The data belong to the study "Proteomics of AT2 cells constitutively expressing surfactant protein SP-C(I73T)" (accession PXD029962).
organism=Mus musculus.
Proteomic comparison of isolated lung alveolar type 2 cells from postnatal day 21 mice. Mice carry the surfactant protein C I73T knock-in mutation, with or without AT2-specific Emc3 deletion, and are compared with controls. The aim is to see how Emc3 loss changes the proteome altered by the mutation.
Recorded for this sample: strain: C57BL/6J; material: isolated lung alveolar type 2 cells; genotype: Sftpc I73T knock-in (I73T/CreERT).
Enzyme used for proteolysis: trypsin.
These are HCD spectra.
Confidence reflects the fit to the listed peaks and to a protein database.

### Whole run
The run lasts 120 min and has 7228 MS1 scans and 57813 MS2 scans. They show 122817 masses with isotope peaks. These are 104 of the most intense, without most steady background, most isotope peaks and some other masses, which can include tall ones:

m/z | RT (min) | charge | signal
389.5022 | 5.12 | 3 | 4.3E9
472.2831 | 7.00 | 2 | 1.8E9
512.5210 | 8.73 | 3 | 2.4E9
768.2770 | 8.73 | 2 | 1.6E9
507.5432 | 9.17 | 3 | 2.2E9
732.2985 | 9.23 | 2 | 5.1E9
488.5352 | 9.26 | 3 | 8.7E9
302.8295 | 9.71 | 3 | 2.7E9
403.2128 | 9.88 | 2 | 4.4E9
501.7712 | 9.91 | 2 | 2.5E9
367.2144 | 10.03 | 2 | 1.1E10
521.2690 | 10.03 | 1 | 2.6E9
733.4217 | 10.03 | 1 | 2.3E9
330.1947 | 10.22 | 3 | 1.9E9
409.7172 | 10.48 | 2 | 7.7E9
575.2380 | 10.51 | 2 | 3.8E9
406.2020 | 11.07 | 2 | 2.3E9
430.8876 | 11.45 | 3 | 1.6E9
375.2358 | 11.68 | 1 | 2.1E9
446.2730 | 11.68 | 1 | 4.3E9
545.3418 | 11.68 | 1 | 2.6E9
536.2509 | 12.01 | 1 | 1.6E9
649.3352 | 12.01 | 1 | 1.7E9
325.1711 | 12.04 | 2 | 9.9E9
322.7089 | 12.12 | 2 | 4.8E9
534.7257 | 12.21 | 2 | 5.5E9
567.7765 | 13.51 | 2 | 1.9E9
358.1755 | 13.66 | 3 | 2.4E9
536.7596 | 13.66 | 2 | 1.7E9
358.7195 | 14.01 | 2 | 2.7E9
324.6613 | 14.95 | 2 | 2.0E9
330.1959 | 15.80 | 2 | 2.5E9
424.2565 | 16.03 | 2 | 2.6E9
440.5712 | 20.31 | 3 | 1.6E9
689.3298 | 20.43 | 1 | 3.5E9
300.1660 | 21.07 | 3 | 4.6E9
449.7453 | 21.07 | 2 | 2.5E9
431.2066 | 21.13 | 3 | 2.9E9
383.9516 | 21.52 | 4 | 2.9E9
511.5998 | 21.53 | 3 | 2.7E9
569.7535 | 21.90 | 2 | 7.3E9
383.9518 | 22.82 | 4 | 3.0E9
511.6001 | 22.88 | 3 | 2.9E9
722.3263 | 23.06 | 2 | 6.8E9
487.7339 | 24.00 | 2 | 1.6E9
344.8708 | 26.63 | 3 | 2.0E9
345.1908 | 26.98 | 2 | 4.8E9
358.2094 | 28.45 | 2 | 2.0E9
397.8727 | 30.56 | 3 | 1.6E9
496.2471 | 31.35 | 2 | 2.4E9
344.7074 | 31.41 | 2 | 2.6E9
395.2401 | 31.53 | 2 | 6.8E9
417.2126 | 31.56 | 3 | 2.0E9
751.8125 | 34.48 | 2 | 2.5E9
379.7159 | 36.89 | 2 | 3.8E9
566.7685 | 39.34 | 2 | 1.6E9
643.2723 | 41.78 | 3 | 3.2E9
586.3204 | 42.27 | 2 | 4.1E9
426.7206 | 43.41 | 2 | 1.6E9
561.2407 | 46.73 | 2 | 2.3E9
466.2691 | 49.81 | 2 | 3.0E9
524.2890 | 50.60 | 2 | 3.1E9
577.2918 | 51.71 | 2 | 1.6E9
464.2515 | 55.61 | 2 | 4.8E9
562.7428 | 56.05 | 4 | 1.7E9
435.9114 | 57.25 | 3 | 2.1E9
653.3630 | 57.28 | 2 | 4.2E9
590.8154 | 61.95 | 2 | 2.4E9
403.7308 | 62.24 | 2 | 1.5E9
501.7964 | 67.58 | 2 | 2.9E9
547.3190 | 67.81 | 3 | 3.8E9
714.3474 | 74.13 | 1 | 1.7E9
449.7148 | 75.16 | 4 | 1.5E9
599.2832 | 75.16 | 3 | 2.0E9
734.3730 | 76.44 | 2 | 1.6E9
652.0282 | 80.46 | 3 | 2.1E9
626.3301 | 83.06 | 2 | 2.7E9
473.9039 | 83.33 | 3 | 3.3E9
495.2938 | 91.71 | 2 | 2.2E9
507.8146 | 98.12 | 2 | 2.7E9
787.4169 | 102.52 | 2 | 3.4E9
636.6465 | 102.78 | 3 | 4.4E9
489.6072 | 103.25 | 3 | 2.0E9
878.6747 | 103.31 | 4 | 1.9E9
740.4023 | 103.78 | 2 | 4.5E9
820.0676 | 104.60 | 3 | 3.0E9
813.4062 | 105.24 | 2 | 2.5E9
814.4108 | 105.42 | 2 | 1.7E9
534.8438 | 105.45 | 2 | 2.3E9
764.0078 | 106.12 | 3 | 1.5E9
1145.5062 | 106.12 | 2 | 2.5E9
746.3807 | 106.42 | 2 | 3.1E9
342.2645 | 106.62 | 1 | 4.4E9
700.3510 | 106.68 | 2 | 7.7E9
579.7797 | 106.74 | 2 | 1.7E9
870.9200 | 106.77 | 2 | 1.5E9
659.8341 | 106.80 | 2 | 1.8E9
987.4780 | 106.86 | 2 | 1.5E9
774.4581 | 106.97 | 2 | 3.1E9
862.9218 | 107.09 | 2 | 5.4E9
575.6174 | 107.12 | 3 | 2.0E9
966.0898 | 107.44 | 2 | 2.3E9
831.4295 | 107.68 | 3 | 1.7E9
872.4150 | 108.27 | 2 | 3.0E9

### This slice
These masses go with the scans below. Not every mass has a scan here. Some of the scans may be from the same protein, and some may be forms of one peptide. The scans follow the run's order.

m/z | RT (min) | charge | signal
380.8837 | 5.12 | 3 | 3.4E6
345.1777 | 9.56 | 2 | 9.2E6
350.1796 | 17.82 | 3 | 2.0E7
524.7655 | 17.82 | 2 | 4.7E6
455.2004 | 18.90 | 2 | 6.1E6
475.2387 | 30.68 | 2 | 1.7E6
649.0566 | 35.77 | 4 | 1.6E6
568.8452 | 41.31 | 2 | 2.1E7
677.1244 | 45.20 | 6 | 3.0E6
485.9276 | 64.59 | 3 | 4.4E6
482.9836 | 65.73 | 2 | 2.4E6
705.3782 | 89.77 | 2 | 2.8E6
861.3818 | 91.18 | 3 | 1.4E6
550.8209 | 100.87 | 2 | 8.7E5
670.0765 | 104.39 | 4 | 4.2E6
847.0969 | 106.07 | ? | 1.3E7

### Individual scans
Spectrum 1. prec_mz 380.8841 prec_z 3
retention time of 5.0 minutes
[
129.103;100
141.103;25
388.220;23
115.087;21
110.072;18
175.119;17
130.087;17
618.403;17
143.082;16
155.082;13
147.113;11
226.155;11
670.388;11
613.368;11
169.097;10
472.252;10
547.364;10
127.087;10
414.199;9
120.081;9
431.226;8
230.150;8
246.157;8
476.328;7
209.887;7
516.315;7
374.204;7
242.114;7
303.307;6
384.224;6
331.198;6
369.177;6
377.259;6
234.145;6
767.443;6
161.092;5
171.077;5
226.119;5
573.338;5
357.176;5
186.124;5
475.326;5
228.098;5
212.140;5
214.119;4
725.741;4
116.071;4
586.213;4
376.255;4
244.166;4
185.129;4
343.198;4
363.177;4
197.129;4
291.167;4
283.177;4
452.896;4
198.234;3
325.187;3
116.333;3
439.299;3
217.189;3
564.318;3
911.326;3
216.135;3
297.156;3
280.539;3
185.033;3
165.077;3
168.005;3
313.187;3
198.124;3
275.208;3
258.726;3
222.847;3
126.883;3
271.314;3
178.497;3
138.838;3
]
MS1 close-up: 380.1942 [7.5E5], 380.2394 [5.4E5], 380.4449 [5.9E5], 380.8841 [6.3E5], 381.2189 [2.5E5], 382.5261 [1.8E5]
Peak annotations:
y1: 147.113
y2: 234.145
y3: 331.198
y4: 388.220
y5: 516.315
y6: 613.368
y8: 767.443
y8^2: 384.224
b1: 186.124
b3: 374.204
b4: 431.226
y1-18: 129.103
y1-17: 130.087
y2-18: 216.135
y3-18: 313.187
b3-17: 357.176
b4-17: 414.199
int SGP: 242.114
int PKG: 283.177
int PPKGPS: 564.318
Peptide call: [Carbamidomethyl]-KTSGPPKGPSK, doubtful / K[Carbamidomethyl]TSGPPKGPSK, doubtful / KTSGPPK[Carbamidomethyl]GPSK, doubtful
Too few site-determining ions to place the modification firmly.
Source protein: Cysteine-rich protein 2 (Crip2, Q9DCT8), if the peptide is right

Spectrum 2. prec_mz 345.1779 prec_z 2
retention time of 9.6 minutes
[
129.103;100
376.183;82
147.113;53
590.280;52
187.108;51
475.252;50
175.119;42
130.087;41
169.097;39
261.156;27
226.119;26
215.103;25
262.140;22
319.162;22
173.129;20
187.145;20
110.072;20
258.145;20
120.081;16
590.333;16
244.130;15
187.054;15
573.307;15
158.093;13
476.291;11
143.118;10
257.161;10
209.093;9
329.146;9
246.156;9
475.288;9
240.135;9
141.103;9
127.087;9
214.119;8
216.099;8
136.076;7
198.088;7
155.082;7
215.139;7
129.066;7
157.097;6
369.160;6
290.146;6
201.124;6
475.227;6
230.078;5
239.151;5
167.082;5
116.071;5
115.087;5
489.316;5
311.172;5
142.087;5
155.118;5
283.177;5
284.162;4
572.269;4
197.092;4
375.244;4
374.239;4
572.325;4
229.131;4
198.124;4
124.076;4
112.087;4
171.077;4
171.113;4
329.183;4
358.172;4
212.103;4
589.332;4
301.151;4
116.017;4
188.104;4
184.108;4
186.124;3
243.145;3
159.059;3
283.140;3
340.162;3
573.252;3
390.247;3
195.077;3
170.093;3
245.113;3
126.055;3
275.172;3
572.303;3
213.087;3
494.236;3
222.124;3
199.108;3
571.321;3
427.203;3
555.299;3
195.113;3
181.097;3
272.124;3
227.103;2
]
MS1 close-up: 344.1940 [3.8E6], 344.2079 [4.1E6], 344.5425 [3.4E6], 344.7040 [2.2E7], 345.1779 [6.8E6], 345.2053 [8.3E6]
Peak annotations:
y1: 147.113
y2: 262.140
y3: 319.162
y4: 376.183
y5: 475.252
y6: 590.280
b2: 215.103
y1-18: 129.103
y1-17: 130.087
y2-18: 244.130
y2-17: 245.113
y3-18: 301.151
y4-18: 358.172
y6-18: 572.269
y6-17: 573.252
b2-18: 197.092
a2: 187.108
int VGG: 214.119
int GGD: 230.078
int DVG: 272.124
int DVGG: 329.146
Peptide call: VDVGGDK, confident
Source protein: Cystatin-B (Cstb, Q62426)

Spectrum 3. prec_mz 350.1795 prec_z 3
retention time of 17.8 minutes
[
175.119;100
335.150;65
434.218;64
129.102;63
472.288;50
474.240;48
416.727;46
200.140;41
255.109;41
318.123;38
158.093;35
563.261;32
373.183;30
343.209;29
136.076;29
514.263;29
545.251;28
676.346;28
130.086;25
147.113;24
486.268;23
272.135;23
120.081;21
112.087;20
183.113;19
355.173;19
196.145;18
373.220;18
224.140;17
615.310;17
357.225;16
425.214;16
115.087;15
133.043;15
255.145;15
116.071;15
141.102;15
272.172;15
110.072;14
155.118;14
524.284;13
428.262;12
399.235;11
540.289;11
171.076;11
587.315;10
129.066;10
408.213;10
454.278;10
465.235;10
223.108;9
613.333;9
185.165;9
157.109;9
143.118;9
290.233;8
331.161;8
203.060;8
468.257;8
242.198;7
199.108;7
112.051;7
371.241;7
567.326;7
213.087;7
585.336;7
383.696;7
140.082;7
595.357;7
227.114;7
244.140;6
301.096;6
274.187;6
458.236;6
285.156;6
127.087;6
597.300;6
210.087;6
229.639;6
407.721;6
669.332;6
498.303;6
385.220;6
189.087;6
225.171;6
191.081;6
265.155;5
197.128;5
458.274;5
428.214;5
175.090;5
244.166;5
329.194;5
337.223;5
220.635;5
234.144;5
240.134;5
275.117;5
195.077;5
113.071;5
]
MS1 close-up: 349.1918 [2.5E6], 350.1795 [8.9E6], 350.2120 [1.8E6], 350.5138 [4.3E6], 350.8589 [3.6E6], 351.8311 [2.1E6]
Peak annotations:
y1: 175.119
y2: 335.150
y3: 434.218
y4: 563.261
y5: 676.346
y6^2: 416.727
y7^2: 474.240
b3: 373.183
b4: 486.268
b5: 615.310
y1-18: 157.109
y1-17: 158.093
y2-17: 318.123
y4-18: 545.251
y6-18^2: 407.721
y6-17^2: 408.213
y7-18^2: 465.235
b3-18: 355.173
b4-18: 468.257
b5-18: 597.300
a2: 189.087
a4: 458.274
a5: 587.315
int DRL: 385.220
int RLE: 399.235
int RLEV: 498.303
int DRLE: 514.263
imm R-17: 112.087
imm C(cam): 133.043
Peptide call: TDRLEVC[Carbamidomethyl]R, confident
Source protein: Muscleblind-like protein 1 (Mbnl1, Q9JKP5) (or a close relative)

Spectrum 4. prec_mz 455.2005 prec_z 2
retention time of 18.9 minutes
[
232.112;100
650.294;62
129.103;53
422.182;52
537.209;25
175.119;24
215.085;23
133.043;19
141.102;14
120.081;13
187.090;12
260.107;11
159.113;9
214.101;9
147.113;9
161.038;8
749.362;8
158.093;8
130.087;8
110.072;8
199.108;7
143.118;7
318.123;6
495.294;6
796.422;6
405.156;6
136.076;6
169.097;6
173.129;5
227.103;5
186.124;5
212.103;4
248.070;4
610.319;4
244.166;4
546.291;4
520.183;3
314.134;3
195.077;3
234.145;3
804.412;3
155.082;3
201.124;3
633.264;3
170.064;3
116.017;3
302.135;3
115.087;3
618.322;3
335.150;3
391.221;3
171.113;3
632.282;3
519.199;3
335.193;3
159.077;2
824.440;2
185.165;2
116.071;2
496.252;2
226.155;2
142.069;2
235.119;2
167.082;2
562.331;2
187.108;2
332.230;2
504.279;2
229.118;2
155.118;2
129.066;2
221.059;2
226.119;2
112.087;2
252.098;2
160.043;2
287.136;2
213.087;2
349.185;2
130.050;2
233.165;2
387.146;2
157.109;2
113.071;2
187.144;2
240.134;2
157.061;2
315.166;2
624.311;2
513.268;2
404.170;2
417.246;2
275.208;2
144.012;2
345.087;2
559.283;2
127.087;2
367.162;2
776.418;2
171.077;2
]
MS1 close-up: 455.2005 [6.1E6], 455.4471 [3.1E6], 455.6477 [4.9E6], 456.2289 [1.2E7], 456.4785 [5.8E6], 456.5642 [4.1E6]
Peak annotations:
y1: 175.119
y2: 335.150
y3: 422.182
y4: 537.209
y5: 650.294
y6: 749.362
b2: 260.107
y1-18: 157.109
y1-17: 158.093
y2-17: 318.123
y3-18: 404.170
y3-17: 405.156
y4-18: 519.199
y4-17: 520.183
y5-18: 632.282
y5-17: 633.264
a1: 133.043
a2: 232.112
int LD-28: 201.124
int LD: 229.118
int SC[Carbamidomethyl]: 248.070
imm R-17: 112.087
Peptide call: C[Carbamidomethyl]VLDSC[Carbamidomethyl]R, confident
Source protein: Cysteine desulfurase (Nfs1, Q9Z1J3)

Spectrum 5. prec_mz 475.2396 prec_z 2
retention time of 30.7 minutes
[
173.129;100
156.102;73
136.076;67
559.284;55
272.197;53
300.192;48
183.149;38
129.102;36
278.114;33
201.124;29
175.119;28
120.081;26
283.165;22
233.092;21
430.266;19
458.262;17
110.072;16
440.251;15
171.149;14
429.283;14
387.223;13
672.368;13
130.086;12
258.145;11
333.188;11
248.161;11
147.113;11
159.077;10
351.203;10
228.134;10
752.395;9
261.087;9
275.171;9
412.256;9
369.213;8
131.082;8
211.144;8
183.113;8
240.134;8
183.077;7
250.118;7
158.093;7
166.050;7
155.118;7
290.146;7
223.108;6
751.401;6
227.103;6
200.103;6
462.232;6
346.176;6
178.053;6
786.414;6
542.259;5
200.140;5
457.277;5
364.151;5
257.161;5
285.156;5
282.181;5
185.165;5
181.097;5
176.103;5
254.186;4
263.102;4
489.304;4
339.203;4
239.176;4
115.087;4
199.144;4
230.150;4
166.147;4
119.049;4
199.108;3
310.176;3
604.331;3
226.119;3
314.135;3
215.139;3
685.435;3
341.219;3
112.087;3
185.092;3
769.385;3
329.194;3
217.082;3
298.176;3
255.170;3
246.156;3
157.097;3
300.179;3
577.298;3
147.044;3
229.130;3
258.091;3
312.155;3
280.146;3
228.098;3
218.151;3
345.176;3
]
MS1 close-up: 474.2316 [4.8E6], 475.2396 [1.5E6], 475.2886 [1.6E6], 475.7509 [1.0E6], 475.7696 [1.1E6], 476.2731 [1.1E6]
Peak annotations:
y1: 175.119
y2: 246.156
y3: 333.188
y4: 462.232
y5: 559.284
y5^2: 280.146
y6: 672.368
y7: 786.414
b2: 278.114
y1-17: 158.093
y2-17: 229.130
y4-17^2: 223.108
y5-17: 542.259
y7-17: 769.385
b2-17: 261.087
a2: 250.118
int PES: 314.135
imm R-17: 112.087
imm Y: 136.076
Peptide call: YNLPESAR, fairly confident
Source protein: 5'-nucleotidase domain-containing protein 1 (Nt5dc1, Q8C5P5)

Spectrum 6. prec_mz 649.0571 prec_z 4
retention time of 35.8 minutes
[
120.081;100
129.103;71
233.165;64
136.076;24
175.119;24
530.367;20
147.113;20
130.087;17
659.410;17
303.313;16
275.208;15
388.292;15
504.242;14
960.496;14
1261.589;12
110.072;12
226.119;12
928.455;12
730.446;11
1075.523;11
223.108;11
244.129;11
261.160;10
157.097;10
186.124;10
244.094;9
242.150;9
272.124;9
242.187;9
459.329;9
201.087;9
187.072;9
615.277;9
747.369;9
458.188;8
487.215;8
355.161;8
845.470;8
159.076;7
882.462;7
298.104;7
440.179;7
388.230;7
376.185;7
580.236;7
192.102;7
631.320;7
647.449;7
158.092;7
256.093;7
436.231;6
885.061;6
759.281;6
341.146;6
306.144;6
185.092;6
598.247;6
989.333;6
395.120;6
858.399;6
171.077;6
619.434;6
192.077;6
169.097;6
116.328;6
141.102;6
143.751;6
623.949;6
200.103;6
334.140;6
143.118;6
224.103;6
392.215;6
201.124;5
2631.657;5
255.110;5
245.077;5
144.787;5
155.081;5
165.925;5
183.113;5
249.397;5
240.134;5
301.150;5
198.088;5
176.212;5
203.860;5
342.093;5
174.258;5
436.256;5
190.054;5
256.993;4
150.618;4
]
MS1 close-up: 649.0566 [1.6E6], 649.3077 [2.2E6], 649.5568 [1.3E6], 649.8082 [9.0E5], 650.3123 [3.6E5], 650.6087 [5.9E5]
Peak annotations:
y1: 147.113
y2: 275.208
y3: 388.292
y4: 459.329
y5: 530.367
y6: 659.410
y7: 730.446
y8: 845.470
y9: 960.496
y10: 1075.523
y12: 1261.589
b2: 261.160
b3: 376.185
b6: 747.369
y1-18: 129.103
y1-17: 130.087
b4-17^2: 244.129
b5-18^2: 301.150
b7-17: 858.399
a2: 233.165
int AEA: 272.124
int PSGSE: 458.188
int DKDQ: 487.215
imm F: 120.081
Peptide call: FIDKDQQPSGSEGEDDDAEAALKK, confident
Source protein: THUMP domain-containing protein 1 (Thumpd1, Q99J36)

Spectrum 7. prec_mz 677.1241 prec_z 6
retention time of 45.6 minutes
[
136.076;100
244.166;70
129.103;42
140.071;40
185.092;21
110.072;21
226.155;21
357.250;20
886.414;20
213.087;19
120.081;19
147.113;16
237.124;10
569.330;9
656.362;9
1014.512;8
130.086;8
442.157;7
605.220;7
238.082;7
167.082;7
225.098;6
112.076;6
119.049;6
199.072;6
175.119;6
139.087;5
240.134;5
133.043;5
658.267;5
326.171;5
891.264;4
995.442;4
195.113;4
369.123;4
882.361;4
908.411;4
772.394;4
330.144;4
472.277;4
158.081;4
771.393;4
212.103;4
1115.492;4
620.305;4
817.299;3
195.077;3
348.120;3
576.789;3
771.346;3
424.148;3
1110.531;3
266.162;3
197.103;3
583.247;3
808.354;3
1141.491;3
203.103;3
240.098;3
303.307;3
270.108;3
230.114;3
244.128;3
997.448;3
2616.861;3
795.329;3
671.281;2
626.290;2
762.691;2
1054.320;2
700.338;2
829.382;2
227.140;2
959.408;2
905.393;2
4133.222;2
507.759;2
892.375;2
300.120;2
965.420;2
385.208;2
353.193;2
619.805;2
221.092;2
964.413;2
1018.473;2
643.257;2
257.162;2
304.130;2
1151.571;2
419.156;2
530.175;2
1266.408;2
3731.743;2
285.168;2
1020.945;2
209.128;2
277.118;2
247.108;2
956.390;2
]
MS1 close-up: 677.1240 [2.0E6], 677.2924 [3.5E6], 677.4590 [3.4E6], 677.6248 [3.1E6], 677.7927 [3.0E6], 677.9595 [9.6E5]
Peak annotations: no ion series assigned
Peptide call: no reliable match

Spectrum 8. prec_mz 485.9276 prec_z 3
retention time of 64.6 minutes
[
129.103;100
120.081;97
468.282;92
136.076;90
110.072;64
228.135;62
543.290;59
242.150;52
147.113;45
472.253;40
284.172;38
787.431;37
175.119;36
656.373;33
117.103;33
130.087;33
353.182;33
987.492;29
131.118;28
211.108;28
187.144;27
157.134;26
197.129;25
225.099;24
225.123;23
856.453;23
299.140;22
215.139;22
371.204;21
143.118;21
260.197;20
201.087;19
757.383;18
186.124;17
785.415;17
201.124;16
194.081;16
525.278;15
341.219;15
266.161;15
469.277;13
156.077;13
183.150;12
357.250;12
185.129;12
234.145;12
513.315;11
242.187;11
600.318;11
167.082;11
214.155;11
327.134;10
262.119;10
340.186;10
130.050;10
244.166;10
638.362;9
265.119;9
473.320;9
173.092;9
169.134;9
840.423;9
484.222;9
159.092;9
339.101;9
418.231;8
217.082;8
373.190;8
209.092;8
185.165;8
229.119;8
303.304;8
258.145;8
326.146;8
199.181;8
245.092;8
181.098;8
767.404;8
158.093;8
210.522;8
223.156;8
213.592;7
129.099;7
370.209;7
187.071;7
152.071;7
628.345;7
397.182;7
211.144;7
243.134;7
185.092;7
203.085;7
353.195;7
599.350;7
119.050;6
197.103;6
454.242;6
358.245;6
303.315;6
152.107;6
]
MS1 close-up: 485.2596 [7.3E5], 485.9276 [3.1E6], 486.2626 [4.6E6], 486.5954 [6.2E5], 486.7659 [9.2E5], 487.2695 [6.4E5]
Peak annotations:
y1: 147.113
y2: 284.172
y3: 371.204
y4: 472.253
y5: 543.290
y6: 656.373
y7: 785.415
y8: 856.453
y9: 987.492
b2: 228.135
b3: 341.219
b4: 469.277
b5: 600.318
y1-18: 129.103
y1-17: 130.087
y2-18: 266.161
y3-18: 353.195
y4-18: 454.242
y5-18: 525.278
y6-18: 638.362
y7-18: 767.404
b2-17: 211.108
int TSH: 326.146
int QLQ: 370.209
int LQM: 373.190
int ATSH: 397.182
imm H: 110.072
Peptide call: VQLQMAELATSHK, confident
Source protein: Rab GTPase-binding effector protein 2 (Rabep2, Q91WG2)

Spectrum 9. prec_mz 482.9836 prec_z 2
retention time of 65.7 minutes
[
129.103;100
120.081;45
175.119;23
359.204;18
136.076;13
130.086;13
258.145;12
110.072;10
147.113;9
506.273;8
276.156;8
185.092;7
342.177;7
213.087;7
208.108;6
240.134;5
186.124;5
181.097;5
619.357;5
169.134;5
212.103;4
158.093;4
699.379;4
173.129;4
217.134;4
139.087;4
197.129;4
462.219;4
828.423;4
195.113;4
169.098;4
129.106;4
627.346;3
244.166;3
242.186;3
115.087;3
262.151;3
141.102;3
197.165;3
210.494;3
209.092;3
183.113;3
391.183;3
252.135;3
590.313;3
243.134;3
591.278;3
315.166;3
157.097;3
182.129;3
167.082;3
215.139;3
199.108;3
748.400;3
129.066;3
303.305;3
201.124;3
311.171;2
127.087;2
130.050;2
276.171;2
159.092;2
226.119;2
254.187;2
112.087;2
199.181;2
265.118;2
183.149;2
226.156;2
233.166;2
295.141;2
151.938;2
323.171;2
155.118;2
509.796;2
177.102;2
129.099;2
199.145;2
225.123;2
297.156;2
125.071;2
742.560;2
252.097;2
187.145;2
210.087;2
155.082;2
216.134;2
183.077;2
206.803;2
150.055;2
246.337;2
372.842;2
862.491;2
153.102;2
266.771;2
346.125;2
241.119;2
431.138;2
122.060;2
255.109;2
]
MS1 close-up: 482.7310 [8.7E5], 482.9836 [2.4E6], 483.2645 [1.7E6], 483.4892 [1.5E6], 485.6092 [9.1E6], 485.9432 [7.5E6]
Peak annotations: no ion series assigned
Peptide call: no confident match

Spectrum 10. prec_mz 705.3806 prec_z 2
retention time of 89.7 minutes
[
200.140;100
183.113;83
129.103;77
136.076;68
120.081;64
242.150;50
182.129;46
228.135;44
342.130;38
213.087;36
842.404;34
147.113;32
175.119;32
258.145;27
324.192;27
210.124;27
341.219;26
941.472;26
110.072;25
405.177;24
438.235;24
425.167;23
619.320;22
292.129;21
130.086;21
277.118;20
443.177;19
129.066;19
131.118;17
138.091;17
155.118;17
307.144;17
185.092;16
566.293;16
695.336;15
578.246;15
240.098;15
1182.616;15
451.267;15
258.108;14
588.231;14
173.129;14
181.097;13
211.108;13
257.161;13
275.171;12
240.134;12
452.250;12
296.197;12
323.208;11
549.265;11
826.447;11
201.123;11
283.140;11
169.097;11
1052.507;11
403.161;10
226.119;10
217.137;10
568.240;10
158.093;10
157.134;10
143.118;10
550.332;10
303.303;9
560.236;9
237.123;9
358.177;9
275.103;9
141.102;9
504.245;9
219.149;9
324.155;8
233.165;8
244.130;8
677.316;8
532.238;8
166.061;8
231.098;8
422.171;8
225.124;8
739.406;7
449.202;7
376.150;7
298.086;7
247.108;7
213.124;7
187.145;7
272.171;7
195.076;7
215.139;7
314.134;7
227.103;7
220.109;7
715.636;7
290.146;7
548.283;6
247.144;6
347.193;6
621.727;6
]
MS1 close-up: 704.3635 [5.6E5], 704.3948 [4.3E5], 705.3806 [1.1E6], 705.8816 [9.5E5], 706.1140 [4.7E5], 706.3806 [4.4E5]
Peak annotations:
y1: 147.113
y2: 275.171
y3: 438.235
y4: 566.293
y5: 695.336
y6: 842.404
y7: 941.472
y9: 1182.616
b2: 228.135
b3: 341.219
y1-18: 129.103
y1-17: 130.086
y2-18: 257.161
y2-17: 258.145
y4-18: 548.283
y4-17: 549.265
y8-17: 1052.507
b2-18: 210.124
b2-17: 211.108
b3-18: 323.208
b3-17: 324.192
b4-18: 451.267
b4-17: 452.250
b5-18: 550.332
b7-18: 826.447
a2: 200.140
int FEQ: 405.177
int QVFE: 504.245
int FEQY: 568.240
imm F: 120.081
imm Y: 136.076
Peptide call: QVLQVFEQYQK, confident
Source protein: Sperm-associated antigen 6 (Spag6, Q9JLI7)

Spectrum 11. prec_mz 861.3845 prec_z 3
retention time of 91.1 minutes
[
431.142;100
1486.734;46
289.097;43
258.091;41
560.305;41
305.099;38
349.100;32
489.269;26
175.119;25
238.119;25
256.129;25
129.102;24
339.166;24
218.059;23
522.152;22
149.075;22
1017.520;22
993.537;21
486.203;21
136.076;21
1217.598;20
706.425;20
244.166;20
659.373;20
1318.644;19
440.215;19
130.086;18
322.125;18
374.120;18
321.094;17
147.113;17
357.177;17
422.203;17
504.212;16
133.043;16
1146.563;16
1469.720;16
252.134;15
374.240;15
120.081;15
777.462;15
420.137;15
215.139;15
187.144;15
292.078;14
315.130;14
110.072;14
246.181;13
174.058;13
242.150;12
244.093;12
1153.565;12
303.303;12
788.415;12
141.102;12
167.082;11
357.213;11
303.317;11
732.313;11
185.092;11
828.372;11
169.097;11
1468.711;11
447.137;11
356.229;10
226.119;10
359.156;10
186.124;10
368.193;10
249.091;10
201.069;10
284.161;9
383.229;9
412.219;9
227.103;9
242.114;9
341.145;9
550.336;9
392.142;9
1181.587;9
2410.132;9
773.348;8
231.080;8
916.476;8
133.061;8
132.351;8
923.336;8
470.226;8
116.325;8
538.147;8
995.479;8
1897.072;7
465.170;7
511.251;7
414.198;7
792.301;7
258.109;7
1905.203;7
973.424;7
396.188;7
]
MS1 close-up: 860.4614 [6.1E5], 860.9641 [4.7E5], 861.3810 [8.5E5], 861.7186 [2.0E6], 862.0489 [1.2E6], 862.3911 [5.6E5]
Peak annotations:
y1: 147.113
y2: 246.181
y3: 374.240
y4: 489.269
y5: 560.305
y6: 659.373
y7: 788.415
y8: 916.476
y9: 1017.520
y10: 1146.563
y11: 1217.598
y12: 1318.644
y14: 1486.734
y19^2: 995.479
b1: 174.058
b2: 305.099
b4: 522.152
y1-18: 129.102
y1-17: 130.086
y3-18: 356.229
y3-17: 357.213
y14-17: 1469.720
int GAP: 226.119
int APS-18: 238.119
int APS: 256.129
int C[Carbamidomethyl]GA: 289.097
int ADQ: 315.130
int QEV-18: 339.166
int ETQ-18: 341.145
int MC[Carbamidomethyl]G: 349.100
int QEV: 357.177
int ETQ: 359.156
int VADQ: 414.198
int MC[Carbamidomethyl]GA: 420.137
int PATAE: 470.226
int PSATM[Oxidation]: 504.212
imm C(cam): 133.043
Peptide call: [Acetyl]-MMC[Carbamidomethyl]GAPSATM[Oxidation]PATAETQEVADQVK, fairly confident / [Acetyl]-MM[Oxidation]C[Carbamidomethyl]GAPSATMPATAETQEVADQVK, doubtful
Too few site-determining ions to place the modification firmly.
Source protein: Cystatin-B (Cstb, Q62426)

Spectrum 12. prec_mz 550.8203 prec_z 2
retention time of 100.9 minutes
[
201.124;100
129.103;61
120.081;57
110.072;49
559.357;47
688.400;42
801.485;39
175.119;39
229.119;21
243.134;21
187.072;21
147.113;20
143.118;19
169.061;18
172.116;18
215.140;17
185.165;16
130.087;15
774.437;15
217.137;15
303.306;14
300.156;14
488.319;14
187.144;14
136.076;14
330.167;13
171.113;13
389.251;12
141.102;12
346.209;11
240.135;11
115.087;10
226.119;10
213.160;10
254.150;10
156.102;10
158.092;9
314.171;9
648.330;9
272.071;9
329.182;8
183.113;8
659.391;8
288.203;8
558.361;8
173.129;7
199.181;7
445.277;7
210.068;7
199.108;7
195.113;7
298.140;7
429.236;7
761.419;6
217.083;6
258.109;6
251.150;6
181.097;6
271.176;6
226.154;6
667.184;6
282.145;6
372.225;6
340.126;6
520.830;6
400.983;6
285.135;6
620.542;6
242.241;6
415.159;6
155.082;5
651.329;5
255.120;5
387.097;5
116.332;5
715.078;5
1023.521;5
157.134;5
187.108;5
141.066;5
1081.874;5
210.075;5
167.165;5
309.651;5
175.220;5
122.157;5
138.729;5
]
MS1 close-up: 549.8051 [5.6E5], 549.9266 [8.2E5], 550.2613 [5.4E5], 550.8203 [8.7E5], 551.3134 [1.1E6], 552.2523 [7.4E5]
Peak annotations:
y1: 175.119
y2: 288.203
y3: 389.251
y4: 488.319
y5: 559.357
y6: 688.400
y7: 801.485
b2: 187.072
b3: 300.156
y1-17: 158.092
y2-17: 271.176
y3-17: 372.225
b2-18: 169.061
b3-18: 282.145
int LEA: 314.171
Peptide call: EGILEAVTIR, confident
Source protein: Cilia- and flagella-associated protein 45 (Cfap45, Q9D9U9)

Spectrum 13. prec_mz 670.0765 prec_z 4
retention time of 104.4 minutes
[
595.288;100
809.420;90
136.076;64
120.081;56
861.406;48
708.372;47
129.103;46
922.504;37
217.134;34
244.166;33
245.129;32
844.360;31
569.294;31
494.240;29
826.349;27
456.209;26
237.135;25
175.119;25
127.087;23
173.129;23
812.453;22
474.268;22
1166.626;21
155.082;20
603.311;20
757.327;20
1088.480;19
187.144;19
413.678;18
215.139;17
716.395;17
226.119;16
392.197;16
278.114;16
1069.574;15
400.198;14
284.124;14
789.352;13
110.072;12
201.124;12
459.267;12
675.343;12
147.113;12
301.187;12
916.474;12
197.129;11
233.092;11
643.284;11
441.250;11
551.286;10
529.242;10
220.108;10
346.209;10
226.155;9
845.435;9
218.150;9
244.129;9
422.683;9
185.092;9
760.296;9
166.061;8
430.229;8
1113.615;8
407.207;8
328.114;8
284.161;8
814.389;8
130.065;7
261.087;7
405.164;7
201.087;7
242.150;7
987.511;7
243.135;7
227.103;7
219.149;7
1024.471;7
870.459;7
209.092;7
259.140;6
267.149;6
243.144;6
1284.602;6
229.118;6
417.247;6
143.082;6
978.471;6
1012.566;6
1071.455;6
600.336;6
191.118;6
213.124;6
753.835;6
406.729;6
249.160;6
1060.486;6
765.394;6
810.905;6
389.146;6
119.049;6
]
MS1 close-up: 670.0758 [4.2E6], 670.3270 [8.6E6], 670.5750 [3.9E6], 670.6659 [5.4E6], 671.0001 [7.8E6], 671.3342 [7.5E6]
Peak annotations:
y1: 147.113
y2: 218.150
y4: 346.209
y5: 417.247
y6: 474.268
y7: 603.311
y8: 716.395
y9: 845.435
y10: 916.474
y11: 987.511
b2: 243.144
b14^2: 753.835
b15^2: 789.352
y1-18: 129.103
y2-17: 201.124
b2-17: 226.119
Peptide call: NKSEDSTKDDTDLGALAAEIEGAGAAK, fairly confident
Source protein: Eukaryotic translation initiation factor 5B (Eif5b, Q05D44)

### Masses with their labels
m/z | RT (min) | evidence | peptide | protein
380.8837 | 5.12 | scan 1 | [Carbamidomethyl]-KTSGPPKGPSK (only a guess) | Crip2, if the peptide is right
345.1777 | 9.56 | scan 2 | VDVGGDK | Cstb
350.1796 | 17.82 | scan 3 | TDRLEVC[Carbamidomethyl]R | Mbnl1 (or a close relative)
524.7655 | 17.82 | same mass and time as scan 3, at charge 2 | TDRLEVC[Carbamidomethyl]R | Mbnl1 (or a close relative)
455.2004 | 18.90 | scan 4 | C[Carbamidomethyl]VLDSC[Carbamidomethyl]R | Nfs1
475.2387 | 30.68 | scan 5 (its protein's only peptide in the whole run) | YNLPESAR | Nt5dc1 (rests on one peptide)
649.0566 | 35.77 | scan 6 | FIDKDQQPSGSEGEDDDAEAALKK | Thumpd1
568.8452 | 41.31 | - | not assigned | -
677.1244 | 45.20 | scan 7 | not assigned | -
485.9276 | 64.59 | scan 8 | VQLQMAELATSHK | Rabep2
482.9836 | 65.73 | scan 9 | not assigned | -
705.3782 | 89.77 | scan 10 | QVLQVFEQYQK | Spag6
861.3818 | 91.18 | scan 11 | [Acetyl]-MMC[Carbamidomethyl]GAPSATM[Oxidation]PATAETQEVADQVK (site uncertain) | Cstb
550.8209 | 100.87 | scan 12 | EGILEAVTIR | Cfap45
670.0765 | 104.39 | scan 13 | NKSEDSTKDDTDLGALAAEIEGAGAAK | Eif5b
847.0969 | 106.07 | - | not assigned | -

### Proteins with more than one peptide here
- Scans 2 and 11: 2 peptides of Cystatin-B (Cstb, Q62426). These scans cover residues 1-24 and 57-63 of its 98 residues.